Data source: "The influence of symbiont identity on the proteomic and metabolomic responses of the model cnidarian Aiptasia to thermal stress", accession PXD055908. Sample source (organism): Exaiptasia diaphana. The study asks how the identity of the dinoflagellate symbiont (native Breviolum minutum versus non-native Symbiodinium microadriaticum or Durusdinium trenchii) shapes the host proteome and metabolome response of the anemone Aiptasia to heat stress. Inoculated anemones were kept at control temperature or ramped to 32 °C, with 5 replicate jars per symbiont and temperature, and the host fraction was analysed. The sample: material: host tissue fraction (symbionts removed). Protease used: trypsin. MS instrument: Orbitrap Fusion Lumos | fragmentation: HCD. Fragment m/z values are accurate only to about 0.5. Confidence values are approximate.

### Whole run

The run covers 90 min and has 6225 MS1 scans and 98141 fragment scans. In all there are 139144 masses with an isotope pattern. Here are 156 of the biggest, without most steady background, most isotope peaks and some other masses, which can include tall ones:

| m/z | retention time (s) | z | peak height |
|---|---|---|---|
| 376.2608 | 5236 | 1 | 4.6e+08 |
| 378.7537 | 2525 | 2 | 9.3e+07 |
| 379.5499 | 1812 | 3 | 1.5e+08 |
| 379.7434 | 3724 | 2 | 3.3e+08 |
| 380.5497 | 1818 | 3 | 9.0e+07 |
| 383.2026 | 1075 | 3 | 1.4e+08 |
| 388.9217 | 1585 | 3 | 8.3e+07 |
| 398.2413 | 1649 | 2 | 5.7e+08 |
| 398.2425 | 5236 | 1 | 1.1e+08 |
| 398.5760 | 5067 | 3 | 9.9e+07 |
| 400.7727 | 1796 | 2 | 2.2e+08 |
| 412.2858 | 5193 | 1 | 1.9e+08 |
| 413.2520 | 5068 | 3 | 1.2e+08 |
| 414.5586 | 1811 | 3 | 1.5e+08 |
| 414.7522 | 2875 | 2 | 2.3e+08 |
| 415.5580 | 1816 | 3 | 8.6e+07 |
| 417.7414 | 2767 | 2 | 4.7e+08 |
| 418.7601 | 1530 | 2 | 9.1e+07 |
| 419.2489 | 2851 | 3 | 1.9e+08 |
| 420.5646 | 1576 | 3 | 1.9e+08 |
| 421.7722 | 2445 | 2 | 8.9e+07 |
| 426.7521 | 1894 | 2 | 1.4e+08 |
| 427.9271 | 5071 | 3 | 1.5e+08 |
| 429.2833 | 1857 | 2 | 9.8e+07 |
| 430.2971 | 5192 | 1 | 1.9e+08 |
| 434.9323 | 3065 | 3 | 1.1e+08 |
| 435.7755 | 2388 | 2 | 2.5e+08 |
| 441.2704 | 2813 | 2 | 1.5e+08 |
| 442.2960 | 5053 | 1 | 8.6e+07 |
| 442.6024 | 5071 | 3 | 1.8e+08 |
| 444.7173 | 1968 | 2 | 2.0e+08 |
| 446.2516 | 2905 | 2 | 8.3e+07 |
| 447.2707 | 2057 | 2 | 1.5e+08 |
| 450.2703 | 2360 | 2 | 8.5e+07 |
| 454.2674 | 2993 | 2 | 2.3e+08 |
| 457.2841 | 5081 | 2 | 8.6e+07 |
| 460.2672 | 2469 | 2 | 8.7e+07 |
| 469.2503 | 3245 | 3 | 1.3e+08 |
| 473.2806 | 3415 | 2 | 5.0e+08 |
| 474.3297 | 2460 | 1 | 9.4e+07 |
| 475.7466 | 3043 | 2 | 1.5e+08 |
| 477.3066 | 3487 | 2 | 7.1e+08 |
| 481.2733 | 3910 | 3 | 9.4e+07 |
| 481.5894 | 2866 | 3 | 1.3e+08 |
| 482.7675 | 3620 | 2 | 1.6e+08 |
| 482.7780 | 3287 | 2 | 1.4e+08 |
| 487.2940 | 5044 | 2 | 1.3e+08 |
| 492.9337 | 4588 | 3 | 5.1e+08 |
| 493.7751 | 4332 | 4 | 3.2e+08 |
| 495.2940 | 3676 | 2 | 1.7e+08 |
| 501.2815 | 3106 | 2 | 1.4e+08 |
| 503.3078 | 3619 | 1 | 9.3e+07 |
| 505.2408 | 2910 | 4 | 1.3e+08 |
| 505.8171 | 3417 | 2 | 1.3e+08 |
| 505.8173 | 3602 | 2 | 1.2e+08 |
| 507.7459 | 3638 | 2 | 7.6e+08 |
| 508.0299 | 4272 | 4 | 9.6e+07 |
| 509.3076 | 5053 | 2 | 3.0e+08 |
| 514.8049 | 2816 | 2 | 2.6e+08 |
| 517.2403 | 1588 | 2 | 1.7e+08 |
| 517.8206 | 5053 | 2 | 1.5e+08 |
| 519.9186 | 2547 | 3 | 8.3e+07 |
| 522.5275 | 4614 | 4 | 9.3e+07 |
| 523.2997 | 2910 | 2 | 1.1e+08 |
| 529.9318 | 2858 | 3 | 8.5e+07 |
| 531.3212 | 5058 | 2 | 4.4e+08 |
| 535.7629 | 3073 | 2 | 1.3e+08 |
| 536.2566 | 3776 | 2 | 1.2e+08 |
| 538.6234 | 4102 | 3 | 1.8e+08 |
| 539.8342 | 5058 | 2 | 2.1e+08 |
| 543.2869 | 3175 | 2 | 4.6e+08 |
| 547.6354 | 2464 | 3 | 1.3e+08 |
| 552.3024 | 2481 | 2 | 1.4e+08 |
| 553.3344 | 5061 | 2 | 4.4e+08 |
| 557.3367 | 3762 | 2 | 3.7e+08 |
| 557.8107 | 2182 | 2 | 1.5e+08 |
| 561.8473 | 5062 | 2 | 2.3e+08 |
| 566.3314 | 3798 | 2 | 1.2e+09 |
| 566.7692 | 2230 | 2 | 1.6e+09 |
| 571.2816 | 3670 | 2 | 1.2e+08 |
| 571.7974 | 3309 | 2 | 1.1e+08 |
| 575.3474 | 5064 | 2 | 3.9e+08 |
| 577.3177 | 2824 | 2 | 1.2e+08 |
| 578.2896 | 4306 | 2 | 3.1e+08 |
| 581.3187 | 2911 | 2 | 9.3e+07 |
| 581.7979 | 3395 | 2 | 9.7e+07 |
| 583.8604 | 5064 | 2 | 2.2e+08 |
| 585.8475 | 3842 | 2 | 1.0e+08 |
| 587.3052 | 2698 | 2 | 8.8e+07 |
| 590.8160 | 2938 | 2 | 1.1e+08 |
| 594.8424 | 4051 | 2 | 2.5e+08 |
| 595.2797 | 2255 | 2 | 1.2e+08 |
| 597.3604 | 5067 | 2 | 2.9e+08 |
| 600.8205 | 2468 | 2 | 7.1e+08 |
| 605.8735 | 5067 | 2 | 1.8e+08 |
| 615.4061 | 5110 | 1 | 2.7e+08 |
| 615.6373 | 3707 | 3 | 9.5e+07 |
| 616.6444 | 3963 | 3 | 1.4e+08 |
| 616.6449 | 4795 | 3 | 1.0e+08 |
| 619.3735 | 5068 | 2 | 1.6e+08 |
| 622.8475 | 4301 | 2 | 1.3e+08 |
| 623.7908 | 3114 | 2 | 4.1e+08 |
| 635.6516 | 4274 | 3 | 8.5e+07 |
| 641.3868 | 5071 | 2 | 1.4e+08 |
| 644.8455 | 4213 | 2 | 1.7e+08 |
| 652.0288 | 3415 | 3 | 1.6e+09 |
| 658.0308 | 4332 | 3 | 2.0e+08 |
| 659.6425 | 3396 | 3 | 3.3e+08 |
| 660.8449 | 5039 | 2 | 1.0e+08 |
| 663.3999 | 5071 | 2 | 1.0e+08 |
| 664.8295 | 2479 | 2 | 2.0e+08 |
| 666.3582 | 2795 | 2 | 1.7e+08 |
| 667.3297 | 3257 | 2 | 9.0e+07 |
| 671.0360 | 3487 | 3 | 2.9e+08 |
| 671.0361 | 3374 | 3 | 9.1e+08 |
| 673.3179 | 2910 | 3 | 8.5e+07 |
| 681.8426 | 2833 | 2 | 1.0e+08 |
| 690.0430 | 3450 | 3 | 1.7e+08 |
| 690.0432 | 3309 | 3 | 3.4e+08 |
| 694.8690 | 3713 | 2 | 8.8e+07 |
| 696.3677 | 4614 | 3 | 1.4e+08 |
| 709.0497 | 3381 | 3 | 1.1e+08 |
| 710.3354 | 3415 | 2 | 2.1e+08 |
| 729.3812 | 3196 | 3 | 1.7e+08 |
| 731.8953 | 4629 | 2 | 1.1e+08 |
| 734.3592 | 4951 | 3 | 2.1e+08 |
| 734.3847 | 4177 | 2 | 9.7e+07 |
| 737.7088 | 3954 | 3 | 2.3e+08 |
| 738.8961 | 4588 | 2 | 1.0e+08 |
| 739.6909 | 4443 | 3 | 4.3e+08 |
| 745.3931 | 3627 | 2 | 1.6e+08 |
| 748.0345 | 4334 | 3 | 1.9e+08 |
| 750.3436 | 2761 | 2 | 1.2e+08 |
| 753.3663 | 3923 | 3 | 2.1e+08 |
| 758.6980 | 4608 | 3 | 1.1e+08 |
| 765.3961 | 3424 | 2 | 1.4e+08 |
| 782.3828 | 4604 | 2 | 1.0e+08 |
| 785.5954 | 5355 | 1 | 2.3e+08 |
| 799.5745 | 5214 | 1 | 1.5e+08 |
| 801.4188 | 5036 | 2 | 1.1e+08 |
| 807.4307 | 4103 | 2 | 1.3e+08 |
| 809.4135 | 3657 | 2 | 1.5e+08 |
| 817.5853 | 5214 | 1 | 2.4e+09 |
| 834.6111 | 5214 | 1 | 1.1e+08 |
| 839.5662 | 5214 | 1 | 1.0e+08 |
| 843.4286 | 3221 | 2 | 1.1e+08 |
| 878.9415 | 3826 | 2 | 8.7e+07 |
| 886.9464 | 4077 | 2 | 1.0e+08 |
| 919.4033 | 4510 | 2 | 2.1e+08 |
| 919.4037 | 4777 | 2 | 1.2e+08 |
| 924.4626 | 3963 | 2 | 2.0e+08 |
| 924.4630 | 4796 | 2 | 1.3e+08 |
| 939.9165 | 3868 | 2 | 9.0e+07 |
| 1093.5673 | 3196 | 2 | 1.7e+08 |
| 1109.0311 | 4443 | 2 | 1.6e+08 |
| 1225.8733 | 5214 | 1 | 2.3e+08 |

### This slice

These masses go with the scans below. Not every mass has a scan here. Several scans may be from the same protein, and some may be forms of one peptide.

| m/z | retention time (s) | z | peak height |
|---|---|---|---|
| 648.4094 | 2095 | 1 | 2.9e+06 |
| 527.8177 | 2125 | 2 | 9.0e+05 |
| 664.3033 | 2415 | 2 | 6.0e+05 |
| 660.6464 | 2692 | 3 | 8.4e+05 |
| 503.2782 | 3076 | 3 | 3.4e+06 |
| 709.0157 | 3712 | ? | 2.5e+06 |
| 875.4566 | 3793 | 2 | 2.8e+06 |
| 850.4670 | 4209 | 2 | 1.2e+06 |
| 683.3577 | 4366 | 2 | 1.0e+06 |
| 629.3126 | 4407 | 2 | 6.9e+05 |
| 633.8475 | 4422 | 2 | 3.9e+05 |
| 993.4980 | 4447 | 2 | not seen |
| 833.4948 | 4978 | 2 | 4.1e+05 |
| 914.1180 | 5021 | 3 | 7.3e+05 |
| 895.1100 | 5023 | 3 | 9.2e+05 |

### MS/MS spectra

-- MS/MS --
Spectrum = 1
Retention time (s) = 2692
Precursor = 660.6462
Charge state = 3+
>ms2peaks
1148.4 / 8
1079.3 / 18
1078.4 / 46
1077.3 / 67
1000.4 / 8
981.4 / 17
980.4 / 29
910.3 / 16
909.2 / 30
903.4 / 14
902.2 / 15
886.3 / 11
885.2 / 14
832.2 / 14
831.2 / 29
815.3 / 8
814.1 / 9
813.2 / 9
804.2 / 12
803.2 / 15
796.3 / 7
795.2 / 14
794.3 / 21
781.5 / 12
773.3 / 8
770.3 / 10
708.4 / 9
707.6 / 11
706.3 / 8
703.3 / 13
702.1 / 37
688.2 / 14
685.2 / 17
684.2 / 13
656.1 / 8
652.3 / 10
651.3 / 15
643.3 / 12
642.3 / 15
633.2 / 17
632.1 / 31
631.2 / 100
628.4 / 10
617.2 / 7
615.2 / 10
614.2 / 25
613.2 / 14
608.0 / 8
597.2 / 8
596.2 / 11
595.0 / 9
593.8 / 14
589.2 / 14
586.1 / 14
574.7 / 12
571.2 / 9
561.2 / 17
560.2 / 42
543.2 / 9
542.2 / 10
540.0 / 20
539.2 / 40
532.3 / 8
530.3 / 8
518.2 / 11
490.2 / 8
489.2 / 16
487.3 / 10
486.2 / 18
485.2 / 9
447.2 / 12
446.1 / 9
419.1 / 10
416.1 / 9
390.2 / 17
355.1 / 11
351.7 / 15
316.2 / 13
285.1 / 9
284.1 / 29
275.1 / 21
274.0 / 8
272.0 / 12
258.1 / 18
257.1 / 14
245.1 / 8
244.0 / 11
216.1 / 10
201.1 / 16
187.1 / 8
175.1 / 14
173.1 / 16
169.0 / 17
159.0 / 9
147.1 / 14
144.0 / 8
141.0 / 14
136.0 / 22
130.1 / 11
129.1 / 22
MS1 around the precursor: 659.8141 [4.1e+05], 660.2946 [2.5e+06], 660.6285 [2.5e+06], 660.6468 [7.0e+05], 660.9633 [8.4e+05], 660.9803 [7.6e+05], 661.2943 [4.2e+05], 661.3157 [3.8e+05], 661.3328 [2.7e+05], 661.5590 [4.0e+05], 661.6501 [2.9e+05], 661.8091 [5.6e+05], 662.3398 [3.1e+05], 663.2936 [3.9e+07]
Match: SSDEFNNWNGQSKPTIR, probability 0.99
Protein: Dihydropyrimidine dehydrogenase [NADP(+)] (A0A913X1L1)
Marked peaks: {"147.1": "a2", "159.0": "imm. W", "175.1": "y1 or b2", "272.0": "b3-H2O", "419.1": "b4", "486.2": "y4", "593.8": "y10++", "614.2": "y5", "615.2": "y5 13C", "631.2": "b11-H2O++", "781.5": "y13++", "794.3": "b7", "795.2": "b7 13C", "980.4": "b8", "981.4": "b8 13C", "1000.4": "y9"}

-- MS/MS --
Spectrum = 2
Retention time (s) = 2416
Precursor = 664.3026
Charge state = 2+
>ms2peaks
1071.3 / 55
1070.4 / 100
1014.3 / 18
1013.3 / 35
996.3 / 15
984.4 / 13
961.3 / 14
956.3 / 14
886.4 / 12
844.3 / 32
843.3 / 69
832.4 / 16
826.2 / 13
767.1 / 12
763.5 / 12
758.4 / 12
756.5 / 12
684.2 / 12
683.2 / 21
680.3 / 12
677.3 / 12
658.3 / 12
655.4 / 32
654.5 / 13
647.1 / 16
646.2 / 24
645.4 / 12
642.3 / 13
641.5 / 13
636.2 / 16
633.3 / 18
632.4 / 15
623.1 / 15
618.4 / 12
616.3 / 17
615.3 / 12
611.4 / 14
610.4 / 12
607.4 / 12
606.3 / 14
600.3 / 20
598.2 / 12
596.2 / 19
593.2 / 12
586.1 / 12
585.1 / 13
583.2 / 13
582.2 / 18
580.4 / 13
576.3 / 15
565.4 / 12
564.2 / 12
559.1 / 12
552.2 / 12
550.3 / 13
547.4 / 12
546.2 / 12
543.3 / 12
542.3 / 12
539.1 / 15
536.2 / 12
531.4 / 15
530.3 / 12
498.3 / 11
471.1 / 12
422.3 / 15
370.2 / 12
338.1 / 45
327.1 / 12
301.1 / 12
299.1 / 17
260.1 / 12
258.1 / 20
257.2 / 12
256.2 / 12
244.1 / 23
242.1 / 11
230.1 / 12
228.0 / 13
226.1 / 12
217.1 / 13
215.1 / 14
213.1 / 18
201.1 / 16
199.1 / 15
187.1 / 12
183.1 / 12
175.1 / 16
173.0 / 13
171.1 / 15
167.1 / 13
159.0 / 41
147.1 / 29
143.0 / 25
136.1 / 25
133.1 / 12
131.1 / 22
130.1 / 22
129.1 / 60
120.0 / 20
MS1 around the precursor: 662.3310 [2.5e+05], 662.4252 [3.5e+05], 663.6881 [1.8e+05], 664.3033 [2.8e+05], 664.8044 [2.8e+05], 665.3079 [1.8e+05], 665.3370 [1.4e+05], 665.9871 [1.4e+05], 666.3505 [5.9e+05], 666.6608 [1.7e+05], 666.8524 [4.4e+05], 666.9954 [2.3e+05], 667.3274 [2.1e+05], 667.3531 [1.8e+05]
Match: SAVGGIC[Carbamidomethyl]TEDYR, probability 0.99
Protein: ADAM 17-like protease (A0A913YTN9)
Marked peaks: {"131.1": "a2", "136.1": "imm. Y", "159.0": "b2", "175.1": "y1", "230.1": "a3", "258.1": "b3", "338.1": "y2", "422.3": "y6++", "564.2": "y4-H2O", "582.2": "y4", "655.4": "p-H2O++", "683.2": "y5", "684.2": "y5 13C", "826.2": "y6-NH3", "843.3": "y6", "844.3": "y6 13C", "956.3": "y7", "996.3": "y8-NH3", "1013.3": "y8", "1014.3": "y8 13C", "1070.4": "y9", "1071.3": "y9 13C"}

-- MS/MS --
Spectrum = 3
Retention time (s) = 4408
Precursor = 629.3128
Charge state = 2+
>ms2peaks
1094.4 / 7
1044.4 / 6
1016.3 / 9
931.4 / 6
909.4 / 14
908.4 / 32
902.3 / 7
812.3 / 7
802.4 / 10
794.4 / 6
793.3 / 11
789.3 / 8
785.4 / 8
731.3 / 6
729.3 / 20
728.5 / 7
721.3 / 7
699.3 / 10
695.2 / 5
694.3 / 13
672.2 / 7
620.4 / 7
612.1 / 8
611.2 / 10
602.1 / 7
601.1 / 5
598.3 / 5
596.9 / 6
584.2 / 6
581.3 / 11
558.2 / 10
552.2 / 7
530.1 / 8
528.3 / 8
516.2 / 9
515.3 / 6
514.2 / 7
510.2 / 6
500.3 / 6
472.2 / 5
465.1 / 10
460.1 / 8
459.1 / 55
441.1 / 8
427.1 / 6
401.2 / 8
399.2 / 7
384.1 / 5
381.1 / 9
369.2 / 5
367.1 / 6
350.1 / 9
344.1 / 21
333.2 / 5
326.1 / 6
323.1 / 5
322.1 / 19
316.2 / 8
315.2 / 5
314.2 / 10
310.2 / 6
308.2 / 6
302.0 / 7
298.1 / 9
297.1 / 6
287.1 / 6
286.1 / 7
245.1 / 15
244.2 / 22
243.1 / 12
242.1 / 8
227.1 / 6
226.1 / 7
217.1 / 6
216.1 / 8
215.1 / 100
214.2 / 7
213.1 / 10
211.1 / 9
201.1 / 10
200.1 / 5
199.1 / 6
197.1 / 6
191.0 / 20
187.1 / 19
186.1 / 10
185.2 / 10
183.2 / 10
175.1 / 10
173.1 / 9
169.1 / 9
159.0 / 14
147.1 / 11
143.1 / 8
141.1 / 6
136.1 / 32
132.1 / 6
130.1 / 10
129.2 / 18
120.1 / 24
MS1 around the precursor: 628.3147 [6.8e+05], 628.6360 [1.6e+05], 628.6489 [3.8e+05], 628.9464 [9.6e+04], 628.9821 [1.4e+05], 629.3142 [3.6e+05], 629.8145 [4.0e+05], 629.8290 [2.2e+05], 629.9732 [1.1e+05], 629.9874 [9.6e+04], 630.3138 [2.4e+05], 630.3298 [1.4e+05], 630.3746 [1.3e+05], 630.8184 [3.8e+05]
Match: YWDVLAEYAK, probability 0.90
Protein: Mannosylglycerate hydrolase MGH1-like glycoside hydrolase domain-containing protein (A0A913Y1G6)
Marked peaks: {"147.1": "y1", "159.0": "imm. W", "201.1": "y2-NH3", "322.1": "a2", "350.1": "b2", "381.1": "y3", "465.1": "b3", "510.2": "y4", "581.3": "y5", "694.3": "y6", "695.2": "y6 13C", "793.3": "y7", "794.4": "y7 13C", "908.4": "y8", "909.4": "y8 13C", "1094.4": "y9"}

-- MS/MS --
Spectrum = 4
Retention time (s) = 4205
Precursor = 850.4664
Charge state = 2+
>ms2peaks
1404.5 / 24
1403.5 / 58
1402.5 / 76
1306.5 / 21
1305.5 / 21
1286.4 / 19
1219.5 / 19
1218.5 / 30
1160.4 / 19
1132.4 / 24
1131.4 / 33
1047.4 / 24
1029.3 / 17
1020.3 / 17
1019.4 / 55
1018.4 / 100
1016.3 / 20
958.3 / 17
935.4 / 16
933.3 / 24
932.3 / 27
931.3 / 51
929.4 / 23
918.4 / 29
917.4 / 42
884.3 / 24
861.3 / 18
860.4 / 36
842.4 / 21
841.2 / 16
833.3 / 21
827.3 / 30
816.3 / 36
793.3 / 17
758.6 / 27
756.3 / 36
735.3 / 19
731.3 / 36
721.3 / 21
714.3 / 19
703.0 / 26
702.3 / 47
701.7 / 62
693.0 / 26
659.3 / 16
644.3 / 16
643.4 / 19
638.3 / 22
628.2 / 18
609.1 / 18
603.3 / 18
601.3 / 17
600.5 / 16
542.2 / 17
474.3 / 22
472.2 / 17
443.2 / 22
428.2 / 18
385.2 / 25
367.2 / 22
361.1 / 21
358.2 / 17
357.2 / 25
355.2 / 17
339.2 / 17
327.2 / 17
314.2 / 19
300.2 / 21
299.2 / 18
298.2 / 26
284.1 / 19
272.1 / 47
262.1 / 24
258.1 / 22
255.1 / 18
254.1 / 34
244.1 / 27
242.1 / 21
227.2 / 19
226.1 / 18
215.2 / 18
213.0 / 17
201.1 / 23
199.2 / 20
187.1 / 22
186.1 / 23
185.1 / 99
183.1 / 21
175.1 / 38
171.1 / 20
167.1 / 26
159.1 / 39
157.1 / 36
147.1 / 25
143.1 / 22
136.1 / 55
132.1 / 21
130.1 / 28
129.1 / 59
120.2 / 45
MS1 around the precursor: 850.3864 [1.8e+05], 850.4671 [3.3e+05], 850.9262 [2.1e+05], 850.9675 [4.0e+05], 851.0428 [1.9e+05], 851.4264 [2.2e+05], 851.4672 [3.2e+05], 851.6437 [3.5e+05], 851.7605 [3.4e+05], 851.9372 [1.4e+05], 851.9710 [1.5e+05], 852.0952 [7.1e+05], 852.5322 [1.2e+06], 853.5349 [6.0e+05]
Match: IAIPSSLSAEQELVSR, probability 0.99
Protein: Mannosylglycerate hydrolase MGH1-like glycoside hydrolase domain-containing protein (A0A913Y1G6)
Marked peaks: {"157.1": "a2", "167.1": "b2-H2O", "175.1": "y1", "185.1": "b2", "262.1": "y2", "298.2": "b3", "361.1": "y3", "367.2": "a4", "474.3": "y4", "603.3": "y5", "701.7": "y13++", "714.3": "y6-NH3", "731.3": "y6", "841.2": "p-H2O++", "860.4": "y7", "861.3": "y7 13C", "931.3": "y8", "932.3": "y8 13C", "1018.4": "y9", "1019.4": "y9 13C", "1131.4": "y10", "1132.4": "y10 13C", "1218.5": "y11", "1219.5": "y11 13C", "1305.5": "y12", "1306.5": "y12 13C", "1402.5": "y13", "1403.5": "y13 13C"}

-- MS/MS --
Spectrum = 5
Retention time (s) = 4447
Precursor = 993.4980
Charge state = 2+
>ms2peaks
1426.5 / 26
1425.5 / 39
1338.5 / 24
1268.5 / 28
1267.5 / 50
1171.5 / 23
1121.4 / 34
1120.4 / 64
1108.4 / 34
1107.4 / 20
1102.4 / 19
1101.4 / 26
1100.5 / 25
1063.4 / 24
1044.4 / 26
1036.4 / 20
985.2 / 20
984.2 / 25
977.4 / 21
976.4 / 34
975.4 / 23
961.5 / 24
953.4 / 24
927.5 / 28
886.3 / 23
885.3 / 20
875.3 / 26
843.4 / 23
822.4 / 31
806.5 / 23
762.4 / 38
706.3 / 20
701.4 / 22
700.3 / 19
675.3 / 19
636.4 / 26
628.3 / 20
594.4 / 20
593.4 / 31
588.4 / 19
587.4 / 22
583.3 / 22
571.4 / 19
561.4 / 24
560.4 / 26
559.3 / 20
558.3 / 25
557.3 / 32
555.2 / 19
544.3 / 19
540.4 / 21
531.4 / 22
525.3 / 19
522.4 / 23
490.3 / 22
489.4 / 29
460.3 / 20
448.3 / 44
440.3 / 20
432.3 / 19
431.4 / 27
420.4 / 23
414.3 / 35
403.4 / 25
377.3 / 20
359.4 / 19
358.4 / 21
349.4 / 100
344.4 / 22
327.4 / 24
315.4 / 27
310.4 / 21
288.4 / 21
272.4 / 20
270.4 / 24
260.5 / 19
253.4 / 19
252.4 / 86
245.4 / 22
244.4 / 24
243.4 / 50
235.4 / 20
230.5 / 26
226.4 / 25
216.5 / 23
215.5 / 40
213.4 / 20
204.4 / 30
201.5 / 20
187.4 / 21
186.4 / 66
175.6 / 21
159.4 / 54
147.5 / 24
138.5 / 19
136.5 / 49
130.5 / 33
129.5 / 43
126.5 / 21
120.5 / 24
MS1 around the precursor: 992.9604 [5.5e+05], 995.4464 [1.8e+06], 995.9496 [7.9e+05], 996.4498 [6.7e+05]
Match: ANYVISAFGSTLSDENVAK, probability 0.99
Protein: Dihydropyrimidine dehydrogenase [NADP(+)] (A0A913X1L1)
Marked peaks: {"349.4": "b3", "431.4": "y4", "448.3": "b4", "544.3": "b5-NH3", "560.4": "y5", "675.3": "y6", "701.4": "b7-H2O", "762.4": "y7", "875.3": "y8", "976.4": "y9", "977.4": "y9 13C", "1063.4": "y10", "1120.4": "y11", "1121.4": "y11 13C", "1267.5": "y12", "1268.5": "y12 13C", "1338.5": "y13", "1425.5": "y14"}

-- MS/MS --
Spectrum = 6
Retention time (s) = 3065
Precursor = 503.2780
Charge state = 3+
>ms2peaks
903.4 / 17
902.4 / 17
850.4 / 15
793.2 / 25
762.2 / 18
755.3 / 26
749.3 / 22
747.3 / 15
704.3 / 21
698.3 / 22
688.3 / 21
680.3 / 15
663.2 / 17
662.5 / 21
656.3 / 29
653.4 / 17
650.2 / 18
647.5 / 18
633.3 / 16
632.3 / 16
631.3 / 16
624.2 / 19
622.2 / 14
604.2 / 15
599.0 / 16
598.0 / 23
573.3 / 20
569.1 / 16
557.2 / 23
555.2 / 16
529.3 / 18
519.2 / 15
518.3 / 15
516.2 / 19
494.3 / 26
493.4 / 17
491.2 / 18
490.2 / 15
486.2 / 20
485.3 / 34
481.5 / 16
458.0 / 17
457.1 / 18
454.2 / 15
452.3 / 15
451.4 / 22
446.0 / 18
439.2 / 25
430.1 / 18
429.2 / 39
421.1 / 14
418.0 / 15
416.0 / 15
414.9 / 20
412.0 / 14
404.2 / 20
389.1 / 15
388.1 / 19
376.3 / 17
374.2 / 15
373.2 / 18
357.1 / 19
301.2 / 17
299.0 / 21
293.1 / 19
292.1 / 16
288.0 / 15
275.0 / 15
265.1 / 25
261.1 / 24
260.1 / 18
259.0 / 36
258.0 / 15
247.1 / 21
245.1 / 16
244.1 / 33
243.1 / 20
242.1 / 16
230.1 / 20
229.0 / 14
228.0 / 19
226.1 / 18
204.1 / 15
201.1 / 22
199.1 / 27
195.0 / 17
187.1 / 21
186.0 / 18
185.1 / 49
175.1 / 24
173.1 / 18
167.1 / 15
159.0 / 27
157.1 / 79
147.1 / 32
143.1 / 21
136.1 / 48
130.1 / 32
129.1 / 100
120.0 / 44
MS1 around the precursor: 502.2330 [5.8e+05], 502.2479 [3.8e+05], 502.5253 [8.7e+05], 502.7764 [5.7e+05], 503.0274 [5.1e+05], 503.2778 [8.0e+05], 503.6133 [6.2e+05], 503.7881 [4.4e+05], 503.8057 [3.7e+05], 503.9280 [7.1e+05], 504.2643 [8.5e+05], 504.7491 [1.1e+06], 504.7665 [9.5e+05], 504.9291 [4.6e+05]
Match: ALEYEFVVKPANK, probability 0.99
Protein: Uncharacterized protein (A0A913Y5L6)
Marked peaks: {"120.0": "imm. F", "129.1": "y1-H2O", "136.1": "imm. Y", "147.1": "y1", "157.1": "a2", "185.1": "b2", "243.1": "y2-H2O", "244.1": "y2-NH3", "261.1": "y2", "429.2": "y4", "516.2": "y9++", "557.2": "y5", "598.0": "y10++", "656.3": "y6", "662.5": "y11++", "755.3": "y7", "902.4": "y8"}

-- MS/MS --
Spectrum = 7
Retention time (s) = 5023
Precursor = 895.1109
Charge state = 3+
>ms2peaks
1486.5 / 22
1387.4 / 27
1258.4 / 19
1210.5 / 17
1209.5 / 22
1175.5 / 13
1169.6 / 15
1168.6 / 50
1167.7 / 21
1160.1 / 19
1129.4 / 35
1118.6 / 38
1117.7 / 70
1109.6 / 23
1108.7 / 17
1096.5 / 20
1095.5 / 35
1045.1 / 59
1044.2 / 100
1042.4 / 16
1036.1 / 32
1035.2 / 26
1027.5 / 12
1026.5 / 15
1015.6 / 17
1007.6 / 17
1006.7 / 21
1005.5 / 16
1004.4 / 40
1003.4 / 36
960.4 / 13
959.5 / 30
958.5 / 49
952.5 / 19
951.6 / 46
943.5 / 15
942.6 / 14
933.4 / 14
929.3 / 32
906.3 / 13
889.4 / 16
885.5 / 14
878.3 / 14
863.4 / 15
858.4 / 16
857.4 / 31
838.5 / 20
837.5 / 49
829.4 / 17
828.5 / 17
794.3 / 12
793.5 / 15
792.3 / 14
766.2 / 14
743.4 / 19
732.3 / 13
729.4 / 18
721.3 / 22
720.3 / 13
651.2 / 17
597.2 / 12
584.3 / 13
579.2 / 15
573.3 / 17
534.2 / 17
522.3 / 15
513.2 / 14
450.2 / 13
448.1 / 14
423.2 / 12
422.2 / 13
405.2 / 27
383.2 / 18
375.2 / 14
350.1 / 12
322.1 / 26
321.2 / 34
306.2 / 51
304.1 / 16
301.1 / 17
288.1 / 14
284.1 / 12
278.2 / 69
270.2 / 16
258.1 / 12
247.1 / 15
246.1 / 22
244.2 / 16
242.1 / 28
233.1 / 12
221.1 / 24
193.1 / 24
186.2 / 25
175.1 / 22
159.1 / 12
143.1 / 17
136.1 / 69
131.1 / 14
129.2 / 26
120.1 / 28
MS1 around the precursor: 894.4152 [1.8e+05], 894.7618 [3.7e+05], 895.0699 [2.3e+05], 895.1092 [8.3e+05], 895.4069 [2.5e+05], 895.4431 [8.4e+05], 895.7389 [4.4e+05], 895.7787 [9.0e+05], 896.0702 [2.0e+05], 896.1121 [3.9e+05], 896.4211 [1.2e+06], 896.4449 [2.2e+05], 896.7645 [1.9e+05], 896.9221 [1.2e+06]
Match: GAGYTFGQDISETFNHTNGLTLIAR, probability 0.99
Protein: Serine/threonine-protein phosphatase (A0A913XHU5)
Marked peaks: {"120.1": "imm. F", "129.2": "b2", "136.1": "imm. Y", "175.1": "y1", "246.1": "y2", "450.2": "b5", "573.3": "y5", "579.2": "b6-H2O", "597.2": "b6", "729.4": "y13++", "743.4": "y7", "837.5": "y15++", "857.4": "y8", "858.4": "y8 13C", "863.4": "b16++", "889.4": "p-H2O+++", "951.6": "y17++", "958.5": "y9", "959.5": "y9 13C", "1015.6": "y18++", "1044.2": "y19++", "1095.5": "y10", "1096.5": "y10 13C", "1117.7": "y20++", "1209.5": "y11", "1210.5": "y11 13C"}

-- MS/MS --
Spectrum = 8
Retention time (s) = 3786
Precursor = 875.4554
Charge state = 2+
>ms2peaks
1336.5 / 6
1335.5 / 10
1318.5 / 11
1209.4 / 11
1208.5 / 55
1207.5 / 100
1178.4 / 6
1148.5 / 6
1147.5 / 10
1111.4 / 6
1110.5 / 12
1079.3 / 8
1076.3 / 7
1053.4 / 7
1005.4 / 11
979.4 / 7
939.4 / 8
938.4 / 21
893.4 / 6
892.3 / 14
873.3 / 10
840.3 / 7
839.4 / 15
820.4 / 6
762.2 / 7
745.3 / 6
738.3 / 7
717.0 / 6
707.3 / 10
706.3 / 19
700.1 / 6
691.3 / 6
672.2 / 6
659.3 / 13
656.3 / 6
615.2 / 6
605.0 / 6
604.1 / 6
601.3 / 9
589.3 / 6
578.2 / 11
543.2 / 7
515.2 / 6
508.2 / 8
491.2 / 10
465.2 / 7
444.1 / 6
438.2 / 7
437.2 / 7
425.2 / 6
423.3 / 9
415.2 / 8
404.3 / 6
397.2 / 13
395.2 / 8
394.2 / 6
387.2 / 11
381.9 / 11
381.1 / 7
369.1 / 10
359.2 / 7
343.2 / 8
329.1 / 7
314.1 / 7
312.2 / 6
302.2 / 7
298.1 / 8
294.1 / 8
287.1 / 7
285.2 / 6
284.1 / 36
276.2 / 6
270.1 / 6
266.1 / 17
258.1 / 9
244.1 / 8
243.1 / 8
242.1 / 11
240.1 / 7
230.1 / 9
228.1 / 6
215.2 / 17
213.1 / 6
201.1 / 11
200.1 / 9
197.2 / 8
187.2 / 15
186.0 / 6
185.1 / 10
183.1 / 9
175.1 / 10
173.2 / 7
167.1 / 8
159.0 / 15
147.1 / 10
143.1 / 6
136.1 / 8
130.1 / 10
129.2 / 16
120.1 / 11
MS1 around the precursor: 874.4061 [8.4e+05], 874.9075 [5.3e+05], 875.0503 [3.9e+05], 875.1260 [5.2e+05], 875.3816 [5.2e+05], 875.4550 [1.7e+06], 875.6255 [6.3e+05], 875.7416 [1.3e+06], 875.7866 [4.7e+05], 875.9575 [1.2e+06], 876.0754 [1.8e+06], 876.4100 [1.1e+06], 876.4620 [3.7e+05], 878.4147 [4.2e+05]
Match: VTTIQPGDVTTEIGYR, probability 0.99
Protein: Fatty acid synthase (A0A913YPP0)
Marked peaks: {"136.1": "imm. Y", "173.2": "a2", "175.1": "y1", "183.1": "b2-H2O", "201.1": "b2", "284.1": "b3-H2O", "302.2": "b3", "387.2": "a4", "395.2": "y3", "397.2": "b4-H2O", "415.2": "b4", "491.2": "y4-NH3", "508.2": "y4", "515.2": "a5", "543.2": "b5", "738.3": "y6", "839.4": "y7", "840.3": "y7 13C", "938.4": "y8", "939.4": "y8 13C", "1110.5": "y10", "1111.4": "y10 13C", "1207.5": "y11", "1208.5": "y11 13C", "1335.5": "y12", "1336.5": "y12 13C"}

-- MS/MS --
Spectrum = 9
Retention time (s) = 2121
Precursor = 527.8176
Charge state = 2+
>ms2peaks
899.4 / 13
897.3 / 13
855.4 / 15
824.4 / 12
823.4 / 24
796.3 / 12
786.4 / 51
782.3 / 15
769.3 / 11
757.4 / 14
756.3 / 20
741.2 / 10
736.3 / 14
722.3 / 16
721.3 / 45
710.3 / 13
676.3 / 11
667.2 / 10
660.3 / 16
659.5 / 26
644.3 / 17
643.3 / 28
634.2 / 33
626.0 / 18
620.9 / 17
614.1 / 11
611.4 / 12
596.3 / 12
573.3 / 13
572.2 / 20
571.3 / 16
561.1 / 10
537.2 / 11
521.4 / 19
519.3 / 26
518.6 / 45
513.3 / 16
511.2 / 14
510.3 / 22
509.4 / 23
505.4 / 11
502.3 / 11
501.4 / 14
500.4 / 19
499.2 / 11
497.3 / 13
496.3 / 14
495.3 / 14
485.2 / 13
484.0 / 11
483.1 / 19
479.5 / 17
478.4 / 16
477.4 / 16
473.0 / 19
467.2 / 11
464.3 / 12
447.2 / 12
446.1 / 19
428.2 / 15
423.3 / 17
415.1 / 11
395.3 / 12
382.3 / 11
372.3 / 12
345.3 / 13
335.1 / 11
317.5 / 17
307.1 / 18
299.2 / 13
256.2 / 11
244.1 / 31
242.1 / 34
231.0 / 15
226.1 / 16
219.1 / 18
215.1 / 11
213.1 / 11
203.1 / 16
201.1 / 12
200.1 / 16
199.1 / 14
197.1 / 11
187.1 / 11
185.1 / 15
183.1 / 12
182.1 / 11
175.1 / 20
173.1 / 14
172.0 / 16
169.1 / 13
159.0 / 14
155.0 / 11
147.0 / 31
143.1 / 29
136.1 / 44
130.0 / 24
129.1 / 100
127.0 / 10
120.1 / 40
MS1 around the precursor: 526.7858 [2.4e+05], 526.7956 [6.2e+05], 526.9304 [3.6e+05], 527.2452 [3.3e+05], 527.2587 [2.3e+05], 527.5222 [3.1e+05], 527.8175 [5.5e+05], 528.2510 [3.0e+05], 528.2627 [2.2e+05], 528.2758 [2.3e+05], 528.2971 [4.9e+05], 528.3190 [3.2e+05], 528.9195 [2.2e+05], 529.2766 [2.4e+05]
Match: QAVLAAGVTPK, probability 0.99
Protein: Large proline-rich protein BAG6 (A0A913XW00)
Marked peaks: {"129.1": "y1-H2O", "147.0": "y1", "172.0": "a2", "182.1": "b2-H2O", "200.1": "b2", "226.1": "y2-H2O", "244.1": "y2", "518.6": "p-H2O++", "537.2": "b6-NH3", "572.2": "y6", "643.3": "y7", "710.3": "b8", "756.3": "y8", "855.4": "y9"}

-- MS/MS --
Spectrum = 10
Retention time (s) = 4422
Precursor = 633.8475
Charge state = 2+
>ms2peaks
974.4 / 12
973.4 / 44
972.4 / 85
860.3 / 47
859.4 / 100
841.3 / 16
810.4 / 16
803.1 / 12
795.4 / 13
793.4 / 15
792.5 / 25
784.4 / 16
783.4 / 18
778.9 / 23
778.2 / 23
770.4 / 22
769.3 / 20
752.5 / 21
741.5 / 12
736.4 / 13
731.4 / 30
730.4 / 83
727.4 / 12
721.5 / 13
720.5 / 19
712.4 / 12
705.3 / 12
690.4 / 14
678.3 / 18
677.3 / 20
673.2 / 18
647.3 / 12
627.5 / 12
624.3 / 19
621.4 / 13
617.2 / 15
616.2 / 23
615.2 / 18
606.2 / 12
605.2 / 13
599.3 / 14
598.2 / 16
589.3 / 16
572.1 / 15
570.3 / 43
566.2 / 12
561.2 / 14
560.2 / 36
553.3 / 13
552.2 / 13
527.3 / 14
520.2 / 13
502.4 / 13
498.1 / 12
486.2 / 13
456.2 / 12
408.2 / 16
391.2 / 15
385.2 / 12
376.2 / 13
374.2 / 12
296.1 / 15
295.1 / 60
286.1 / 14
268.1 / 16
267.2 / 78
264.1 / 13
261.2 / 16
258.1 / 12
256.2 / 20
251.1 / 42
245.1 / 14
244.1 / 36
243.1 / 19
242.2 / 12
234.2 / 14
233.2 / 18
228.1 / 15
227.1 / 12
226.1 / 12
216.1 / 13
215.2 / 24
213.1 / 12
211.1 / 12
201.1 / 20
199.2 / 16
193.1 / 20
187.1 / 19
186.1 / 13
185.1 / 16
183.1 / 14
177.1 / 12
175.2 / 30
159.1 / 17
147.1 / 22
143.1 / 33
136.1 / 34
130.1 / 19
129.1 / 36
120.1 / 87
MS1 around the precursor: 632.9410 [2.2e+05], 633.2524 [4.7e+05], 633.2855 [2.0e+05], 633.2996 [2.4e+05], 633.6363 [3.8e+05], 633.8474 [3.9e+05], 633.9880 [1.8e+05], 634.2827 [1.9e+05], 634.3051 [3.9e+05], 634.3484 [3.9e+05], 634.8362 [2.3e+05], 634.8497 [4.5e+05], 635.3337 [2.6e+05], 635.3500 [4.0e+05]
Match: FFIEGLSQGLR, probability 0.99
Protein: Fatty acid synthase (A0A913YPP0)
Marked peaks: {"175.2": "y1", "267.2": "a2", "295.1": "b2", "408.2": "b3", "456.2": "y4-NH3", "560.2": "y5", "561.2": "y5 13C", "673.2": "y6", "712.4": "y7-H2O", "730.4": "y7", "731.4": "y7 13C", "859.4": "y8", "860.3": "y8 13C", "972.4": "y9", "973.4": "y9 13C"}

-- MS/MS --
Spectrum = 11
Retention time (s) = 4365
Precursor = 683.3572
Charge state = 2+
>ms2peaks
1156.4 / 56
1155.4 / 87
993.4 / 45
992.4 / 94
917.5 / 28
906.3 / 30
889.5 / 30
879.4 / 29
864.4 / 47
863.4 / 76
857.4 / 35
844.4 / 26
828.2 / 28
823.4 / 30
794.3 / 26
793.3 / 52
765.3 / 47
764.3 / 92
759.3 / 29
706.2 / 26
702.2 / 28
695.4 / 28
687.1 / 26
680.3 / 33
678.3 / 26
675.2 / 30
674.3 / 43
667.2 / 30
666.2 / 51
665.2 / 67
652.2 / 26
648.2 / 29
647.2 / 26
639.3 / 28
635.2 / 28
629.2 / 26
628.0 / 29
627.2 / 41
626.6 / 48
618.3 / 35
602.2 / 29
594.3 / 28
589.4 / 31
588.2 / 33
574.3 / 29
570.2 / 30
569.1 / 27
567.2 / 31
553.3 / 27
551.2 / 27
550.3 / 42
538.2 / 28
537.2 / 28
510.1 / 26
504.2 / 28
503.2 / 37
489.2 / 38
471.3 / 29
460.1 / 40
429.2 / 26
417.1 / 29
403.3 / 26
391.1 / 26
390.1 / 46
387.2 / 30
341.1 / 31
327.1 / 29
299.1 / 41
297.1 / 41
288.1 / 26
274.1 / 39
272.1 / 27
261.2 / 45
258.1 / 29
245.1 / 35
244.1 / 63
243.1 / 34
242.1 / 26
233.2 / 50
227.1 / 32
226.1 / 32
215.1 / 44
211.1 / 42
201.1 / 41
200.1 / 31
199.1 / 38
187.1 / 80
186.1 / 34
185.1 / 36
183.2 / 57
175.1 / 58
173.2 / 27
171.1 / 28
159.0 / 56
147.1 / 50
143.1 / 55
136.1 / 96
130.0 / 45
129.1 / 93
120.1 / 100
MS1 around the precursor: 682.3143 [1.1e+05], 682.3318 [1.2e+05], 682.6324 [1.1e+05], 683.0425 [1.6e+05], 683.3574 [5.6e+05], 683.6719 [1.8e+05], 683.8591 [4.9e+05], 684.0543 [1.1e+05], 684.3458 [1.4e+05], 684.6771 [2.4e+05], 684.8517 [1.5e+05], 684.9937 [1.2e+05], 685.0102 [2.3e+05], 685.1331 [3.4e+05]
Match: LPYEVVDFEVR, probability 0.99
Protein: Dihydropyrimidine dehydrogenase [NADP(+)] (A0A913X1L1)
Marked peaks: {"120.1": "imm. F", "136.1": "imm. Y", "175.1": "y1", "211.1": "b2", "274.1": "y2", "403.3": "y3", "503.2": "b4", "550.3": "y4", "574.3": "a5", "602.2": "b5", "647.2": "y5-H2O", "648.2": "y5-NH3", "665.2": "y5", "674.3": "p-H2O++", "764.3": "y6", "765.3": "y6 13C", "863.4": "y7", "864.4": "y7 13C", "992.4": "y8", "993.4": "y8 13C", "1155.4": "y9", "1156.4": "y9 13C"}

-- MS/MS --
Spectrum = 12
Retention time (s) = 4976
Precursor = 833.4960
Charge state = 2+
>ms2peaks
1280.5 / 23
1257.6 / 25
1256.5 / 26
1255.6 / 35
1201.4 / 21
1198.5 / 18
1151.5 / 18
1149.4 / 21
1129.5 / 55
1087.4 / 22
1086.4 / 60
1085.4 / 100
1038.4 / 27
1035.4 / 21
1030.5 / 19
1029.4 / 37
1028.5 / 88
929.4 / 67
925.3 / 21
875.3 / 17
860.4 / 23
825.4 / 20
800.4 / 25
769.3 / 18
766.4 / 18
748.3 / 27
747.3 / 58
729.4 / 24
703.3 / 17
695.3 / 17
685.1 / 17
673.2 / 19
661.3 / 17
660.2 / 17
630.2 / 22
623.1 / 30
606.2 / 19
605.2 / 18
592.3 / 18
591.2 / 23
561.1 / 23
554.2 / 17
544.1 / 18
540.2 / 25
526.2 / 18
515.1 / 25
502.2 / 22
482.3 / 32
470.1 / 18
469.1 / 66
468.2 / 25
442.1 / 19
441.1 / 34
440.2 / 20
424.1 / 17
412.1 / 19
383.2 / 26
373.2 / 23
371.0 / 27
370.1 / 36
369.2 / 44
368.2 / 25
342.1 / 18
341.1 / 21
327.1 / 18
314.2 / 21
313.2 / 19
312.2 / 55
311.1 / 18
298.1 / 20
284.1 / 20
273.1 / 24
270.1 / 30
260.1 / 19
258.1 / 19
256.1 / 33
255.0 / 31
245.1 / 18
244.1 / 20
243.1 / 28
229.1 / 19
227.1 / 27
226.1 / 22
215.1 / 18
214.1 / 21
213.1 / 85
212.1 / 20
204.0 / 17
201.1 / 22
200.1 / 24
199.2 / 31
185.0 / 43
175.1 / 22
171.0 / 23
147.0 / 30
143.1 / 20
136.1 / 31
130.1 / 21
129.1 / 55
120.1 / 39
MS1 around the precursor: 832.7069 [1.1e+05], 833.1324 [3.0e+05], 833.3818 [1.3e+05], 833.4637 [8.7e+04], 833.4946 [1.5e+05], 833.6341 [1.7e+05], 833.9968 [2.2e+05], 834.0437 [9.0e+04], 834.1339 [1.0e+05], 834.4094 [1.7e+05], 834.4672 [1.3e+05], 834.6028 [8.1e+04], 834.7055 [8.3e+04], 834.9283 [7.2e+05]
Match: VLVVGIGPAISVDELGK, probability 0.99
Protein: Collagen alpha-4(VI) chain-like (A0A913Y640)
Marked peaks: {"129.1": "y1-H2O", "147.0": "y1", "185.0": "a2", "204.0": "y2", "213.1": "b2", "284.1": "a3", "312.2": "b3", "383.2": "a4", "440.2": "a5", "468.2": "b5", "544.1": "y5-NH3", "561.1": "y5", "660.2": "y6", "747.3": "y7", "748.3": "y7 13C", "860.4": "y8", "1028.5": "y10", "1029.4": "y10 13C", "1085.4": "y11", "1086.4": "y11 13C", "1198.5": "y12", "1255.6": "y13", "1256.5": "y13 13C"}

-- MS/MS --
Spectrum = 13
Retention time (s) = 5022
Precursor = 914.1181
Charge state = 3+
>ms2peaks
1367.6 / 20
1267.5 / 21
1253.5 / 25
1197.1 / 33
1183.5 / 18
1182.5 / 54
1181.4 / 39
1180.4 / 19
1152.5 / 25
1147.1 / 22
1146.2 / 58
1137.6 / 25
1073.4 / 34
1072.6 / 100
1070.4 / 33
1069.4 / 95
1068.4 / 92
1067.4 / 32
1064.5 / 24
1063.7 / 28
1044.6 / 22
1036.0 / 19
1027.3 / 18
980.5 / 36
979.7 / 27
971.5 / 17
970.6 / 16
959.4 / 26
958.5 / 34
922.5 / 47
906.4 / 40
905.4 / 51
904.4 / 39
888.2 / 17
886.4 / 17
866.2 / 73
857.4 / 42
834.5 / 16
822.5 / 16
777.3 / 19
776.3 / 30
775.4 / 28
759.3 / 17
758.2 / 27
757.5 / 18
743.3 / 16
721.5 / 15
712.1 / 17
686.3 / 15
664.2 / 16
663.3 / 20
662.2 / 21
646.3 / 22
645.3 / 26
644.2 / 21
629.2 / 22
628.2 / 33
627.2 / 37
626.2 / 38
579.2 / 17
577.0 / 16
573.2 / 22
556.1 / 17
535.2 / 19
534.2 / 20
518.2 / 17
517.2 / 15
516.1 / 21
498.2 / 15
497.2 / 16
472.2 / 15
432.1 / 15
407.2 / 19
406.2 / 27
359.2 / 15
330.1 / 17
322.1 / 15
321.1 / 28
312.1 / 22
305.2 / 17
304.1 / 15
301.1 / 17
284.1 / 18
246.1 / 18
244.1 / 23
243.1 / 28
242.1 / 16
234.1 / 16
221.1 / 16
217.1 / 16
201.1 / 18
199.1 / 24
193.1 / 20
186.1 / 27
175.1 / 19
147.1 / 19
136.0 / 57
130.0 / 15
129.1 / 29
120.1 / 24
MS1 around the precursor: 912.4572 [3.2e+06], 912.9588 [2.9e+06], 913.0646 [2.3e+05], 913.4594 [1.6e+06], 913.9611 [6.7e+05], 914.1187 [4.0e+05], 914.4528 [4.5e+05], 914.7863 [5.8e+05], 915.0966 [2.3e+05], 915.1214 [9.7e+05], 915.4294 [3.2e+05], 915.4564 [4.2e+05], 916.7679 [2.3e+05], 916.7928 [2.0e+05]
Against scan 7, this peptide measures about 57.02 Da heavier. Shared peaks include that scan's b2, y1, y2, y5, y7, y8 and y9. Moved by the same mass, divided by the ion's charge: scan 7's y10 to 1152.5, y15++ to 866.2, y17++ to 980.5, y19++ to 1072.6, y20++ to 1146.2.
Match: GAGYTFGQDISETFNH[Carbamidomethyl]TNGLTLIAR, probability 0.90
Protein: Serine/threonine-protein phosphatase (A0A913XHU5)
Marked peaks: {"120.1": "imm. F", "129.1": "b2", "136.0": "imm. Y", "175.1": "y1", "186.1": "b3", "246.1": "y2", "359.2": "y3", "432.1": "b5-H2O", "472.2": "y4", "573.2": "y5", "579.2": "b6-H2O", "686.3": "y6", "743.3": "y7", "822.5": "y14++", "857.4": "y8", "866.2": "y15++", "922.5": "y16++", "958.5": "y9", "959.4": "y9 13C", "980.5": "y17++", "1072.6": "y19++", "1146.2": "y20++", "1152.5": "y10", "1182.5": "b22-H2O++"}

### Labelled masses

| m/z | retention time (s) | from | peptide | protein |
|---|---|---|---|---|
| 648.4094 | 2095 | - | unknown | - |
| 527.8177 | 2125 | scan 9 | QAVLAAGVTPK | Large proline-rich protein BAG6 (A0A913XW00) |
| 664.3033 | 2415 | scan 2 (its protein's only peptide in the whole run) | SAVGGIC[Carbamidomethyl]TEDYR | ADAM 17-like protease (A0A913YTN9) (rests on one peptide) |
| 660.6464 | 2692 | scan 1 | SSDEFNNWNGQSKPTIR | Dihydropyrimidine dehydrogenase [NADP(+)] (A0A913X1L1) |
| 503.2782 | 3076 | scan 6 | ALEYEFVVKPANK | Uncharacterized protein (A0A913Y5L6) |
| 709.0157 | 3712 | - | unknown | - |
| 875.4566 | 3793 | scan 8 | VTTIQPGDVTTEIGYR | Fatty acid synthase (A0A913YPP0) |
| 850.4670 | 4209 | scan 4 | IAIPSSLSAEQELVSR | Mannosylglycerate hydrolase MGH1-like glycoside hydrolase domain-containing protein (A0A913Y1G6) |
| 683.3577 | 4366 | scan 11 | LPYEVVDFEVR | Dihydropyrimidine dehydrogenase [NADP(+)] (A0A913X1L1) |
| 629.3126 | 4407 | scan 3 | YWDVLAEYAK | Mannosylglycerate hydrolase MGH1-like glycoside hydrolase domain-containing protein (A0A913Y1G6) |
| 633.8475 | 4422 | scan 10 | FFIEGLSQGLR | Fatty acid synthase (A0A913YPP0) |
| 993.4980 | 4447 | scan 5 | ANYVISAFGSTLSDENVAK | Dihydropyrimidine dehydrogenase [NADP(+)] (A0A913X1L1) |
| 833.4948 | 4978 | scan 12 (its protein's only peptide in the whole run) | VLVVGIGPAISVDELGK | Collagen alpha-4(VI) chain-like (A0A913Y640) (rests on one peptide) |
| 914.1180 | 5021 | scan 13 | GAGYTFGQDISETFNH[Carbamidomethyl]TNGLTLIAR | Serine/threonine-protein phosphatase (A0A913XHU5) |
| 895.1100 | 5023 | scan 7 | GAGYTFGQDISETFNHTNGLTLIAR | Serine/threonine-protein phosphatase (A0A913XHU5) |

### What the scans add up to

- Scans 1, 5 and 11: 3 peptides of Dihydropyrimidine dehydrogenase [NADP(+)] (A0A913X1L1). These scans cover residues 234-244, 430-448 and 841-857 of its 1025 residues.
- Scans 3 and 4: 2 peptides of Mannosylglycerate hydrolase MGH1-like glycoside hydrolase domain-containing protein (A0A913Y1G6). These scans cover residues 181-190 and 372-387 of its 908 residues.
- Scans 8 and 10: 2 peptides of Fatty acid synthase (A0A913YPP0). These scans cover residues 1205-1215 and 1225-1240 of its 1292 residues.